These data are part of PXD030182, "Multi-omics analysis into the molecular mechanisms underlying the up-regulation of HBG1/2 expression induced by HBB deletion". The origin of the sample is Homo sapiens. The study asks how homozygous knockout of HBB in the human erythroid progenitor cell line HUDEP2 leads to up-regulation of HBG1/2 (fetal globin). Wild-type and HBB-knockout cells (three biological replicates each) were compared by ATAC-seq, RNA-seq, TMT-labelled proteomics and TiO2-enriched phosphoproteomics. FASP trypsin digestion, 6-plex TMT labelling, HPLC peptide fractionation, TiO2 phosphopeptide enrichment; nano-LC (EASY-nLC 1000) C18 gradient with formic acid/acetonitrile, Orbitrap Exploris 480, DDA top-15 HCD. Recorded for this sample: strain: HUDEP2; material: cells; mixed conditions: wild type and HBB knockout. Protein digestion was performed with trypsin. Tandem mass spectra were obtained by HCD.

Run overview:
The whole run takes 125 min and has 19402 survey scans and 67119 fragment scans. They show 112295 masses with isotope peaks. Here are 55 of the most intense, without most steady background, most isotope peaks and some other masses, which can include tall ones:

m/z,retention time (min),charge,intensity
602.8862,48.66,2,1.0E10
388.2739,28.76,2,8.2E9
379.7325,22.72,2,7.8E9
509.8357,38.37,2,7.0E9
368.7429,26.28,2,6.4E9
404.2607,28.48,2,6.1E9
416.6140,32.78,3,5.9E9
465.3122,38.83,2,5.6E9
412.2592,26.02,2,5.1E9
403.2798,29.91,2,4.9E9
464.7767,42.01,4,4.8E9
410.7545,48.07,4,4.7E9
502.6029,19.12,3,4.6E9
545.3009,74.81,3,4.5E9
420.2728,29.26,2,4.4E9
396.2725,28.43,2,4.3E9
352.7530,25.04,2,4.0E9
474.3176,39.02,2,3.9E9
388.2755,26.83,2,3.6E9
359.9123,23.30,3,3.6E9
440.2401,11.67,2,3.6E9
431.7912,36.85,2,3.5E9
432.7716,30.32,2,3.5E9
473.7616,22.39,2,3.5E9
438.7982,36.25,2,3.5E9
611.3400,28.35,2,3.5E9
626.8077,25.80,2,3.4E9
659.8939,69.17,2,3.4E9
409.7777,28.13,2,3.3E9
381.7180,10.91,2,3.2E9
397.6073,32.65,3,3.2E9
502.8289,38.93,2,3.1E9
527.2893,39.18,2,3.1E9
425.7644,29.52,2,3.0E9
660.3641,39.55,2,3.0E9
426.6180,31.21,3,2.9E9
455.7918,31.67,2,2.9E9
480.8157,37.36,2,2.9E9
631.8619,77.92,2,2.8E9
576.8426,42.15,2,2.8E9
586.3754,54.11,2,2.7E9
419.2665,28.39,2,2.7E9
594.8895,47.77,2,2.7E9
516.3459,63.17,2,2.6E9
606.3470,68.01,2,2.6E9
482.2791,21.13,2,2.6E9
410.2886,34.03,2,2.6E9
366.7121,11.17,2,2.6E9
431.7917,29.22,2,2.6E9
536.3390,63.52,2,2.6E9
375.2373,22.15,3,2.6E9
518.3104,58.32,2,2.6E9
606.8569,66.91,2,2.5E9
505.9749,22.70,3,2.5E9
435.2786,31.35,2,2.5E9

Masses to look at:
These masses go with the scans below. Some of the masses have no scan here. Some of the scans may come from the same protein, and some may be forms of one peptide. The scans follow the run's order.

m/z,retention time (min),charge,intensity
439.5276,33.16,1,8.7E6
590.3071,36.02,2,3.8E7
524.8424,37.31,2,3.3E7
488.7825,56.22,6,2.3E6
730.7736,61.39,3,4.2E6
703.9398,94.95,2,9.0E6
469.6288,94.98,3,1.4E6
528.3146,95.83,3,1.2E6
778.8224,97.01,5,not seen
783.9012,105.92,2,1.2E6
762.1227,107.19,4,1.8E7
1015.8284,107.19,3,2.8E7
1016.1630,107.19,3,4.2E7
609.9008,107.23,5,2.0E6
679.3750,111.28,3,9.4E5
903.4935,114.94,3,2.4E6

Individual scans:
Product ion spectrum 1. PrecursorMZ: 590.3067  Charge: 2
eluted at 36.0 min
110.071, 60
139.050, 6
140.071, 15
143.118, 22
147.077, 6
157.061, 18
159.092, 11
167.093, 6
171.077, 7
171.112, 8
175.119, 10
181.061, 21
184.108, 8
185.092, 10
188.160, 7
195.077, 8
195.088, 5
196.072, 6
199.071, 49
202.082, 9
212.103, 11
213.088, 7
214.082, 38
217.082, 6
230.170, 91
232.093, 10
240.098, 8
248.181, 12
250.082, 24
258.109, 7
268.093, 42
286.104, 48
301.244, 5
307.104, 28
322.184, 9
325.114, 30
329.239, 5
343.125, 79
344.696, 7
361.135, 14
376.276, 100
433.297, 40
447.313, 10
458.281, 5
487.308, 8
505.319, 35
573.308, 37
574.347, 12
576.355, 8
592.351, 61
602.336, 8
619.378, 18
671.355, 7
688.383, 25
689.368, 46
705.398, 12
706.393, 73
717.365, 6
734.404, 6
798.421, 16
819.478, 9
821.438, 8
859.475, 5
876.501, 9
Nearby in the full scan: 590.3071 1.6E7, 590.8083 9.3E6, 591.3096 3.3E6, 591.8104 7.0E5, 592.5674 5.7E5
Proposed peptide: (+42.01)-SSSGLNSEK(+229.16) (99%)
Protein: Bleomycin hydrolase (BLMH, Q13867)
Ion assignments: internal GL-CO = 143.118 | internal GL = 171.112 | b2-H2O = 199.071 | internal NS = 202.082 | internal SSG-H2O = 214.082 | b2 = 217.082 | whole tag = 230.170 | internal SSG = 232.093 | b3-H2O = 286.104 | b4-H2O = 343.125 | y4-H2O²⁺ = 344.696 | b4 = 361.135 | y1 = 376.276 | y2-H2O = 487.308 | y2 = 505.319 | y3 = 592.351 | y4-H2O = 688.383 | y4-NH3 = 689.368 | y4 = 706.393 | y5 = 819.478 | y6-NH3 = 859.475 | y6 = 876.501

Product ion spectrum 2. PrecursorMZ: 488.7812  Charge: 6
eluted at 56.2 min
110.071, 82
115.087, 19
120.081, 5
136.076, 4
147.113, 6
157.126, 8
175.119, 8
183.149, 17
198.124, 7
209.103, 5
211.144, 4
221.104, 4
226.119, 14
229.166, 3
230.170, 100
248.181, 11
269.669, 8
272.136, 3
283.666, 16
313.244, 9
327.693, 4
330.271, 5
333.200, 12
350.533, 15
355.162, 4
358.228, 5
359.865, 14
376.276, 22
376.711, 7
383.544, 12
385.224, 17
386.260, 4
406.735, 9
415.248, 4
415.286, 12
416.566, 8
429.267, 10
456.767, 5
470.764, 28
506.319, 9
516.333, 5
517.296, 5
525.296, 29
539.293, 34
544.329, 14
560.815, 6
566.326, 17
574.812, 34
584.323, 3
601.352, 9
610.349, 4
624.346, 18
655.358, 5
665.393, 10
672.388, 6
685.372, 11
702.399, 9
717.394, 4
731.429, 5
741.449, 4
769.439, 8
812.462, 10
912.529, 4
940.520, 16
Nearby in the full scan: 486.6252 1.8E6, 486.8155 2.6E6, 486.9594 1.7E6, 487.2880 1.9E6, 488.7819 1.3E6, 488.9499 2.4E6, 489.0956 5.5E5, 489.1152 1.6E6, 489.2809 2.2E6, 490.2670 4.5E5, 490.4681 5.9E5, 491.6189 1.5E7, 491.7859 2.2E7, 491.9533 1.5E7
Proposed peptide: (+229.16)-AQHVFQHAVPQEGK(+229.16)PITN(-17.03)QK(+229.16) (45%); else (+229.16)-AQHVFQHAVPQEGK(+229.16)PITNQ(-17.03)K(+229.16) (30%)
The doubt is over which residue is modified.
Protein: Bleomycin hydrolase (BLMH, Q13867), if the peptide is right
Ion assignments under the best match: imm(H) = 110.071 | imm(F) = 120.081 | internal PI-CO = 183.149 | internal PQ-CO = 198.124 | internal HA = 209.103 | internal PI = 211.144 | internal PQ = 226.119 | whole tag = 230.170 | b3²⁺ = 283.666 | b4²⁺ = 333.200 | internal PQE = 355.162 | b7³⁺ = 359.865 | y1 = 376.276 | b8³⁺ = 383.544 | b5²⁺ = 406.735 | internal GK(+229.16) = 415.286 | b9³⁺ = 416.566 | b2 = 429.267 | y6²⁺ = 456.767 | b6²⁺ = 470.764 | b7²⁺ = 539.293 | internal EGK(+229.16) = 544.329 | b3 = 566.326 | b8²⁺ = 574.812 | y3-NH3 = 584.323 | y3 = 601.352 | b9²⁺ = 624.346 | b4 = 665.393 | internal QEGK(+229.16) = 672.388 | y4-NH3 = 685.372 | y4 = 702.399 | internal PQEGK(+229.16) = 769.439 | b5 = 812.462 | y6 = 912.529 | b6 = 940.520

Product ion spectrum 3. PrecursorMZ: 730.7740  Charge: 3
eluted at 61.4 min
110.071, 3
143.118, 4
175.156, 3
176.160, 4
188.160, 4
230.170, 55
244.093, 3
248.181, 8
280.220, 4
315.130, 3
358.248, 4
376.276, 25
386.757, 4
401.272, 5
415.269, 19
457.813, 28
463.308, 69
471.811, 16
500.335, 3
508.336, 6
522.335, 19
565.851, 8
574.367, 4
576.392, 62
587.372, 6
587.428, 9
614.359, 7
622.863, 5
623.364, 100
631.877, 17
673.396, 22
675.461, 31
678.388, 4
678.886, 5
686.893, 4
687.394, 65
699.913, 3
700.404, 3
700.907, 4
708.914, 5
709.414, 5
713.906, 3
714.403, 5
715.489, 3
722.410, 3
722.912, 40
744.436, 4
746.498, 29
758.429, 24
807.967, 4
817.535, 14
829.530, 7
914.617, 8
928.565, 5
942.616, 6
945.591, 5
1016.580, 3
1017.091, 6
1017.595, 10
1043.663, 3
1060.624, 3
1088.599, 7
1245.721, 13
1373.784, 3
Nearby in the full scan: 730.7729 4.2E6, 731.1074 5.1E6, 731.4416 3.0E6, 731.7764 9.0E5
Proposed peptide: (+229.16)-K(+229.16)QGGITSDQAAVISK(+229.16) (99%)
Protein: COMM domain-containing protein 1 (COMMD1, Q8N668)
Ion assignments: whole tag = 230.170 | internal DQ = 244.093 | internal DQA = 315.130 | b2²⁺ = 358.248 | y1 = 376.276 | b3²⁺ = 386.757 | b4²⁺ = 415.269 | y2 = 463.308 | b5²⁺ = 471.811 | b6²⁺ = 522.335 | b7²⁺ = 565.851 | y3 = 576.392 | b1 = 587.428 | b8-H2O²⁺ = 614.359 | b8²⁺ = 623.364 | y4 = 675.461 | b9-H2O²⁺ = 678.388 | b9-NH3²⁺ = 678.886 | b9²⁺ = 687.394 | y12-H2O²⁺ = 700.907 | b10-H2O²⁺ = 713.906 | b10-NH3²⁺ = 714.403 | b2 = 715.489 | b10²⁺ = 722.912 | y5 = 746.498 | b11²⁺ = 758.429 | b12²⁺ = 807.967 | y6 = 817.535 | b4 = 829.530 | a5 = 914.617 | y7-NH3 = 928.565 | b5 = 942.616 | y7 = 945.591 | b6 = 1043.663 | y8 = 1060.624 | b8 = 1245.721 | b9 = 1373.784

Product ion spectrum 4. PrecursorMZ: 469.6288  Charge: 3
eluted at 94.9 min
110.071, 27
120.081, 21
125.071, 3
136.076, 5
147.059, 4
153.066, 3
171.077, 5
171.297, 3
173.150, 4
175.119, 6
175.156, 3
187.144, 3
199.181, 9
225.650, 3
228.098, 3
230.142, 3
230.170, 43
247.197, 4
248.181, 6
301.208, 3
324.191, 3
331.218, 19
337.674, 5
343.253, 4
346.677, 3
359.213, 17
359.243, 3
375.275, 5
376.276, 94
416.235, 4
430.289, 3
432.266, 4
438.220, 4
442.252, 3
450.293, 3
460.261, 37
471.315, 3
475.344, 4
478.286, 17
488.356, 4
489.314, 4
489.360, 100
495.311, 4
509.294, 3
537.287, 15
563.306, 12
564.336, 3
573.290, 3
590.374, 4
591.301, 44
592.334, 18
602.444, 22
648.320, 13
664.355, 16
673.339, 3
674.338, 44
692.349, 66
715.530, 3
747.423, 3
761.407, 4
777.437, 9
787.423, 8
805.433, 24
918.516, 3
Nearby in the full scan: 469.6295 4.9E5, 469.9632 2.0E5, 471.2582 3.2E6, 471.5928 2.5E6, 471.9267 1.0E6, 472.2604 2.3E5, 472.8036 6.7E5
Proposed peptide: (+229.16)-ETMTLILK(+229.16) (99%)
Protein: Ribosomal protein S6 kinase alpha-1 (RPS6KA1, Q15418)
Ion assignments: whole tag = 230.170 | a1 = 331.218 | b1 = 359.213 | y1 = 376.276 | a2 = 432.266 | b2-H2O = 442.252 | b2 = 460.261 | y2 = 489.360 | a3 = 563.306 | b3-H2O = 573.290 | b3 = 591.301 | y3 = 602.444 | a4 = 664.355 | b4-H2O = 674.338 | b4 = 692.349 | y4 = 715.530 | a5 = 777.437 | b5-H2O = 787.423 | b5 = 805.433 | b6 = 918.516

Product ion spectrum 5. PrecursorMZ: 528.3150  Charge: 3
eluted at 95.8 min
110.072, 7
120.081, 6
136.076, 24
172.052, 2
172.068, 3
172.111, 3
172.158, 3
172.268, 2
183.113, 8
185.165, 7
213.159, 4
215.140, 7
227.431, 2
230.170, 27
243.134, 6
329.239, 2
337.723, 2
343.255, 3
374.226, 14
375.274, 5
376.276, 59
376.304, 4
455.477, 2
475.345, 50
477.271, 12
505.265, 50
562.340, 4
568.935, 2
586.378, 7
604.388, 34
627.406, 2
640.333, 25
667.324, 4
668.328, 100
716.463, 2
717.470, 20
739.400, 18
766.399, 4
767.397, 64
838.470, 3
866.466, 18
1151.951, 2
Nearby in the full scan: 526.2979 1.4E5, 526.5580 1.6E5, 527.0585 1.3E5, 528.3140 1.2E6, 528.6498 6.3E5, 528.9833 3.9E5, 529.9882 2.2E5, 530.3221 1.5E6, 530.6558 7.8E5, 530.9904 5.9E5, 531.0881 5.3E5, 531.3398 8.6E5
Proposed peptide: (+229.16)-SGMYVVIEVK(+229.16) (99%)
Protein: Gamma-glutamylcyclotransferase (GGCT, O75223)
Ion assignments: imm(Y) = 136.076 | internal VI-CO = 185.165 | internal VI = 213.159 | internal IE-CO = 215.140 | whole tag = 230.170 | internal IE = 243.134 | b2 = 374.226 | y1 = 376.276 | y2 = 475.345 | a3 = 477.271 | b3 = 505.265 | y3-H2O = 586.378 | y3 = 604.388 | a4 = 640.333 | b4 = 668.328 | y4 = 717.470 | a5 = 739.400 | b5 = 767.397 | a6 = 838.470 | b6 = 866.466

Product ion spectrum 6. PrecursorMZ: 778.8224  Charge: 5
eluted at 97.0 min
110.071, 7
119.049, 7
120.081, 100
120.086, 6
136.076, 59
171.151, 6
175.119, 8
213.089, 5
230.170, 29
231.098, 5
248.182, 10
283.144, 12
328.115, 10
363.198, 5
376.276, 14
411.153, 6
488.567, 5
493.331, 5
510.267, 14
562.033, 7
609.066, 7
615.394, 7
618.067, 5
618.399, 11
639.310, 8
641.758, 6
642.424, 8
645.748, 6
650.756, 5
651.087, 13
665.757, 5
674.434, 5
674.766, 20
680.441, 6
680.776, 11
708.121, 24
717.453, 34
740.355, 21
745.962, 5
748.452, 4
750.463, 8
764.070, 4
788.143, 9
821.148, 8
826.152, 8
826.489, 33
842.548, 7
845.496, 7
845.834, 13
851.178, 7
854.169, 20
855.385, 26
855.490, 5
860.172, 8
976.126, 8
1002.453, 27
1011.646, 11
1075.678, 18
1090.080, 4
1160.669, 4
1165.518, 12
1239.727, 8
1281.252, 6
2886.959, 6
Proposed peptide: (+229.16)-REIK(+229.16)PPFK(+229.16)PAVAQPDDTFYFDTEFTSR (99%)
Protein: Ribosomal protein S6 kinase alpha-1 (RPS6KA1, Q15418)
Ion assignments: imm(F) = 120.081 | imm(Y) = 136.076 | y1 = 175.119 | internal PD = 213.089 | whole tag = 230.170 | internal TE = 231.098 | internal PDD = 328.115 | y3 = 363.198 | b4²⁺ = 493.331 | y4 = 510.267 | b8³⁺ = 562.033 | b10³⁺ = 618.067 | b10³⁺ M+1 = 618.399 | y5 = 639.310 | b11³⁺ = 651.087 | b12³⁺ = 674.766 | b13³⁺ = 717.453 | y6 = 740.355 | b15³⁺ = 788.143 | b16³⁺ = 826.489 | b8²⁺ = 842.548 | y7 = 855.385 | b17³⁺ = 860.172 | b11²⁺ = 976.126 | y8 = 1002.453 | b12²⁺ = 1011.646 | b13²⁺ = 1075.678 | y9 = 1165.518

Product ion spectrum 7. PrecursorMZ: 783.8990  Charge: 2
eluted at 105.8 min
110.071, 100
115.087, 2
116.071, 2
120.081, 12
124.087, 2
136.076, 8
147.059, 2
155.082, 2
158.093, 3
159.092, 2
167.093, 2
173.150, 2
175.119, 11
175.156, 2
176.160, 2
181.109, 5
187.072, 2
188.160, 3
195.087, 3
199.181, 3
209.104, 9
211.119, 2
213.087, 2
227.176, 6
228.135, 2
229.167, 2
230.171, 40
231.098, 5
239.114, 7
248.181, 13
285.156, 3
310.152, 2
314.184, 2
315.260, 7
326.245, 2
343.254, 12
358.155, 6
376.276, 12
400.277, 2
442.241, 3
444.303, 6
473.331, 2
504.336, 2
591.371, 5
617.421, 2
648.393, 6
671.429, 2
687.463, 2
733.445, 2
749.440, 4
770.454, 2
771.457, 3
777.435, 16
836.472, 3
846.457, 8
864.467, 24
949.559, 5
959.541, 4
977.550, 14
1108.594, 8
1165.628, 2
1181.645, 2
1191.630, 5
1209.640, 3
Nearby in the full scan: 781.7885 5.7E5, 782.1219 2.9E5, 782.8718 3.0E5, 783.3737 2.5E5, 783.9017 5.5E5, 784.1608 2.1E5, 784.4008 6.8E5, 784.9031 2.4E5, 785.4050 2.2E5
Proposed peptide: (+229.16)-LTFGESLMTHAM (99%)
Protein: Bleomycin hydrolase (BLMH, Q13867)
Ion assignments: imm(H) = 110.071 | imm(F) = 120.081 | internal HA-CO = 181.109 | internal GE = 187.072 | internal HA = 209.104 | internal TH-CO = 211.119 | whole tag = 230.171 | internal TH = 239.114 | internal THA = 310.152 | a1 = 315.260 | b1 = 343.254 | y3 = 358.155 | b2 = 444.303 | b3 = 591.371 | b4 = 648.393 | a5 = 749.440 | b5 = 777.435 | a6 = 836.472 | b6-H2O = 846.457 | b6 = 864.467 | a7 = 949.559 | b7-H2O = 959.541 | b7 = 977.550 | b8 = 1108.594 | a9 = 1181.645 | b9-H2O = 1191.630 | b9 = 1209.640

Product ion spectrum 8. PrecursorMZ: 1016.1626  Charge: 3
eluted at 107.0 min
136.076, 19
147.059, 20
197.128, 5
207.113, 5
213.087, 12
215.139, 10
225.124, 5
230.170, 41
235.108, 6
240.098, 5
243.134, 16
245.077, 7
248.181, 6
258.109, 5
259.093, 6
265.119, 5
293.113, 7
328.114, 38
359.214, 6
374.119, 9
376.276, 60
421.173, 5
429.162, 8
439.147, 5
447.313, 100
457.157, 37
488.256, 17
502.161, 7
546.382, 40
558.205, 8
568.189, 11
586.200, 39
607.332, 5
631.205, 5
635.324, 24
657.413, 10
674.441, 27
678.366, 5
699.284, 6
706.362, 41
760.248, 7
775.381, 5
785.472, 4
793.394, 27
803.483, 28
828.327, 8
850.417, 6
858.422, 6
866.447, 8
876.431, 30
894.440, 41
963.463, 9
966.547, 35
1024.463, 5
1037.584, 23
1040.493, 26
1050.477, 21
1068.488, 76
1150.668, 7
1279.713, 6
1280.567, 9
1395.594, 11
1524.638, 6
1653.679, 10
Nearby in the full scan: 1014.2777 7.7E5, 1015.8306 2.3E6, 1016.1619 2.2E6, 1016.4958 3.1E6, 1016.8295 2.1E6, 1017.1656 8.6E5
Proposed peptide: [+229.1629]-EEFASTC[+71.0371]PDDEEIELAYEQVAK[+229.1629] via the M+1 peak (90%)
Protein: Chloride intracellular channel protein 1 (CLIC1, O00299)
Ion assignments: imm(Y) = 136.076 | internal AY-CO = 207.113 | internal PD = 213.087 | internal EI-CO = 215.139 | internal EI-H2O = 225.124 | whole tag = 230.170 | internal AY = 235.108 | internal EQ-H2O = 240.098 | internal EI = 243.134 | internal DE = 245.077 | internal EQ = 258.109 | internal EE = 259.093 | internal YE-CO = 265.119 | internal YE = 293.113 | internal PDD = 328.114 | b1 = 359.214 | internal DEE = 374.119 | y1 = 376.276 | internal YEQ = 421.173 | y2 = 447.313 | internal PDDE = 457.157 | b2 = 488.256 | internal C[+71.0371]PDD = 502.161 | y3 = 546.382 | internal PDDEE = 586.200 | a3 = 607.332 | b3 = 635.324 | y4-NH3 = 657.413 | y4 = 674.441 | a4 = 678.366 | internal PDDEEI = 699.284 | b4 = 706.362 | b5-H2O = 775.381 | y5-H2O = 785.472 | b5 = 793.394 | y5 = 803.483 | a6 = 866.447 | b6-H2O = 876.431 | b6 = 894.440 | y6 = 966.547 | y7 = 1037.584 | a7 = 1040.493 | b7-H2O = 1050.477 | b7 = 1068.488 | y8 = 1150.668 | y9 = 1279.713 | b9 = 1280.567 | b10 = 1395.594 | b11 = 1524.638 | b12 = 1653.679

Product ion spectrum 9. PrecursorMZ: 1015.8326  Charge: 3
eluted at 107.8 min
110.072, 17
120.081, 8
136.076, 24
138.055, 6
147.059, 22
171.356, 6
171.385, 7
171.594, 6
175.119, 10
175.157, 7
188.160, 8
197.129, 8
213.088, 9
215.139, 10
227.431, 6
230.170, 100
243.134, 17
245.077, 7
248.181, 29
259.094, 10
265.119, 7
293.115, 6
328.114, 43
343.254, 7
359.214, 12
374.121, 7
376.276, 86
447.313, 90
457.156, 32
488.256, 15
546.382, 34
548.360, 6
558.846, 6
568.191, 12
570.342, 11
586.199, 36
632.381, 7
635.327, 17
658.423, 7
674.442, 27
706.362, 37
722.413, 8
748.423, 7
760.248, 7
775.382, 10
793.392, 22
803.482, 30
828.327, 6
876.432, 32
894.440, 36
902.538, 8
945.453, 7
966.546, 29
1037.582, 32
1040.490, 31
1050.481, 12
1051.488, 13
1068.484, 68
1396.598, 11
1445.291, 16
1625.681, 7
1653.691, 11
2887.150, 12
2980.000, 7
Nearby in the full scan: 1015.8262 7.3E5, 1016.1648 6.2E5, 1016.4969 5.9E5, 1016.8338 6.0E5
Proposed peptide: [+229.1629]-EEFASTC[+71.0371]PDDEEIELAYEQVAK[+229.1629] (90%)
Protein: Chloride intracellular channel protein 1 (CLIC1, O00299)
Ion assignments: imm(F) = 120.081 | imm(Y) = 136.076 | internal PD = 213.088 | internal EI-CO = 215.139 | whole tag = 230.170 | internal EI = 243.134 | internal DE = 245.077 | internal EE = 259.094 | internal YE-CO = 265.119 | internal YE = 293.115 | internal PDD = 328.114 | b1 = 359.214 | internal DEE = 374.121 | y1 = 376.276 | y2 = 447.313 | internal PDDE = 457.156 | b2 = 488.256 | y3 = 546.382 | internal PDDEE = 586.199 | b3 = 635.327 | y4 = 674.442 | b4 = 706.362 | b5-H2O = 775.382 | b5 = 793.392 | y5 = 803.482 | b6-H2O = 876.432 | b6 = 894.440 | y6 = 966.546 | y7 = 1037.582 | a7 = 1040.490 | b7-H2O = 1050.481 | b7-H2O M+1 = 1051.488 | b7 = 1068.484 | a12 = 1625.681 | b12 = 1653.691

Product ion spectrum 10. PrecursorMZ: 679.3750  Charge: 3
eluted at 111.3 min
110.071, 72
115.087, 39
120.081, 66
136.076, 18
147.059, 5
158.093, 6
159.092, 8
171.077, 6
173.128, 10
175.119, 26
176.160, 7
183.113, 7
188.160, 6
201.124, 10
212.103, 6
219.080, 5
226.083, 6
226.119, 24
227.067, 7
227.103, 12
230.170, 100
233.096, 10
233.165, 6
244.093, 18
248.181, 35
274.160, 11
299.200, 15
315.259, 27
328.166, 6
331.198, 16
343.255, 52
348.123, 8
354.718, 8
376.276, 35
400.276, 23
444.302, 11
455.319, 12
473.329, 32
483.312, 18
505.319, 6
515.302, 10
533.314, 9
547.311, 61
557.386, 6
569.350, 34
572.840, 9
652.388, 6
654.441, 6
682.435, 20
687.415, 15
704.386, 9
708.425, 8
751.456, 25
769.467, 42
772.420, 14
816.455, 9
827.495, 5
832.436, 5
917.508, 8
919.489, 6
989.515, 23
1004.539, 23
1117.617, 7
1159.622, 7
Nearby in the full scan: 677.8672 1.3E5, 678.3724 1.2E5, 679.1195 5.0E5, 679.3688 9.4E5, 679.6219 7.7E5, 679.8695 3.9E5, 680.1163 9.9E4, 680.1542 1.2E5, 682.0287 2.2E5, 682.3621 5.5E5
Proposed peptide: (+229.16)-LGM(+15.99)PQFLSTEAQSLLR (99%)
Protein: Ribosomal protein S6 kinase alpha-1 (RPS6KA1, Q15418)
Ion assignments: imm(F) = 120.081 | y1-NH3 = 158.093 | y1 = 175.119 | whole tag = 230.170 | a1 = 315.259 | b1 = 343.255 | b2 = 400.276 | b3-CH4SO = 483.312 | b3 = 547.311 | y6 = 687.415 | b5-CH4SO = 708.425 | b5 = 772.420 | y7 = 816.455 | y8 = 917.508 | b6 = 919.489 | y9 = 1004.539 | y10 = 1117.617

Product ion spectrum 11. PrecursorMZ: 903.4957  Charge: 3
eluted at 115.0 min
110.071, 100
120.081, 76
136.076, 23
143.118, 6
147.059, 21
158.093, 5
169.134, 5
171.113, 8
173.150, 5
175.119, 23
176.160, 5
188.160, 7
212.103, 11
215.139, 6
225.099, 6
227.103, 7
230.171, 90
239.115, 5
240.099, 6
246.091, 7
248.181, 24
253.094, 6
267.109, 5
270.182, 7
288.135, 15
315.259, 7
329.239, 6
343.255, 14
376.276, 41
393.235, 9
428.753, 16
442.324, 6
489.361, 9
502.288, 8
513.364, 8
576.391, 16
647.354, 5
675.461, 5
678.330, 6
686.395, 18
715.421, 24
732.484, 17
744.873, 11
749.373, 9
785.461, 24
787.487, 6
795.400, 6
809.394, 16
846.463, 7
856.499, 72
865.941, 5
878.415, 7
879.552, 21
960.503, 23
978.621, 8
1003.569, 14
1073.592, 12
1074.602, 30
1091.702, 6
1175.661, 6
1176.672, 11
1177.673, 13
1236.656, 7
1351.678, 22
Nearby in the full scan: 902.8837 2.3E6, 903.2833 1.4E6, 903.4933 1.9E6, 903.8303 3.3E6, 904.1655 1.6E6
Proposed peptide: (+229.16)-LGLSDMNLYDHELVFGVSLK(+229.16) (99%)
Protein: Bleomycin hydrolase (BLMH, Q13867)
Ion assignments: imm(H) = 110.071 | imm(F) = 120.081 | imm(Y) = 136.076 | internal GL-CO = 143.118 | internal GL = 171.113 | internal DH-CO = 225.099 | whole tag = 230.171 | internal HE-CO = 239.115 | internal MN = 246.091 | internal DH = 253.094 | internal HE = 267.109 | a1 = 315.259 | b1 = 343.255 | y1 = 376.276 | y2 = 489.361 | b3 = 513.364 | y3 = 576.391 | y4 = 675.461 | b5 = 715.421 | y5 = 732.484 | b11²⁺ = 744.873 | b12²⁺ = 809.394 | b6 = 846.463 | b13²⁺ = 865.941 | y6 = 879.552 | b7 = 960.503 | y7 = 978.621 | b8 = 1073.592 | y8 = 1091.702 | b9 = 1236.656 | b10 = 1351.678

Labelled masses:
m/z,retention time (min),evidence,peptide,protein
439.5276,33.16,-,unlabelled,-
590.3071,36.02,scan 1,(+42.01)-SSSGLNSEK(+229.16),BLMH
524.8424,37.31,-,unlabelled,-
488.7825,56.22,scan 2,(+229.16)-AQHVFQHAVPQEGK(+229.16)PITN(-17.03)QK(+229.16) (only a guess),"BLMH, if the peptide is right"
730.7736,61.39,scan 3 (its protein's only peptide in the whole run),(+229.16)-K(+229.16)QGGITSDQAAVISK(+229.16),COMMD1 (rests on one peptide)
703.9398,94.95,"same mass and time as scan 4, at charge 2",(+229.16)-ETMTLILK(+229.16),RPS6KA1
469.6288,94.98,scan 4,(+229.16)-ETMTLILK(+229.16),RPS6KA1
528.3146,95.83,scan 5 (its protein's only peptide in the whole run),(+229.16)-SGMYVVIEVK(+229.16),GGCT (rests on one peptide)
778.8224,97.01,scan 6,(+229.16)-REIK(+229.16)PPFK(+229.16)PAVAQPDDTFYFDTEFTSR,RPS6KA1
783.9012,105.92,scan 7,(+229.16)-LTFGESLMTHAM,BLMH
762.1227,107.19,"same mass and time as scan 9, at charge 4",[+229.1629]-EEFASTC[+71.0371]PDDEEIELAYEQVAK[+229.1629],CLIC1
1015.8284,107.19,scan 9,[+229.1629]-EEFASTC[+71.0371]PDDEEIELAYEQVAK[+229.1629],CLIC1
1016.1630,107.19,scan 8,[+229.1629]-EEFASTC[+71.0371]PDDEEIELAYEQVAK[+229.1629] via the M+1 peak,CLIC1
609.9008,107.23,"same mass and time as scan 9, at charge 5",[+229.1629]-EEFASTC[+71.0371]PDDEEIELAYEQVAK[+229.1629],CLIC1
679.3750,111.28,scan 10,(+229.16)-LGM(+15.99)PQFLSTEAQSLLR,RPS6KA1
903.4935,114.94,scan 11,(+229.16)-LGLSDMNLYDHELVFGVSLK(+229.16),BLMH

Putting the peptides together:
- Scans 1, 7 and 11: 3 peptides of Bleomycin hydrolase (BLMH, Q13867). These scans cover residues 2-10, 336-355 and 363-374 of its 455 residues. Scan 2 may belong here too.
- Scans 4, 6 and 10: 3 peptides of Ribosomal protein S6 kinase alpha-1 (RPS6KA1, Q15418). These scans cover residues 269-276, 279-294 and 332-358 of its 735 residues.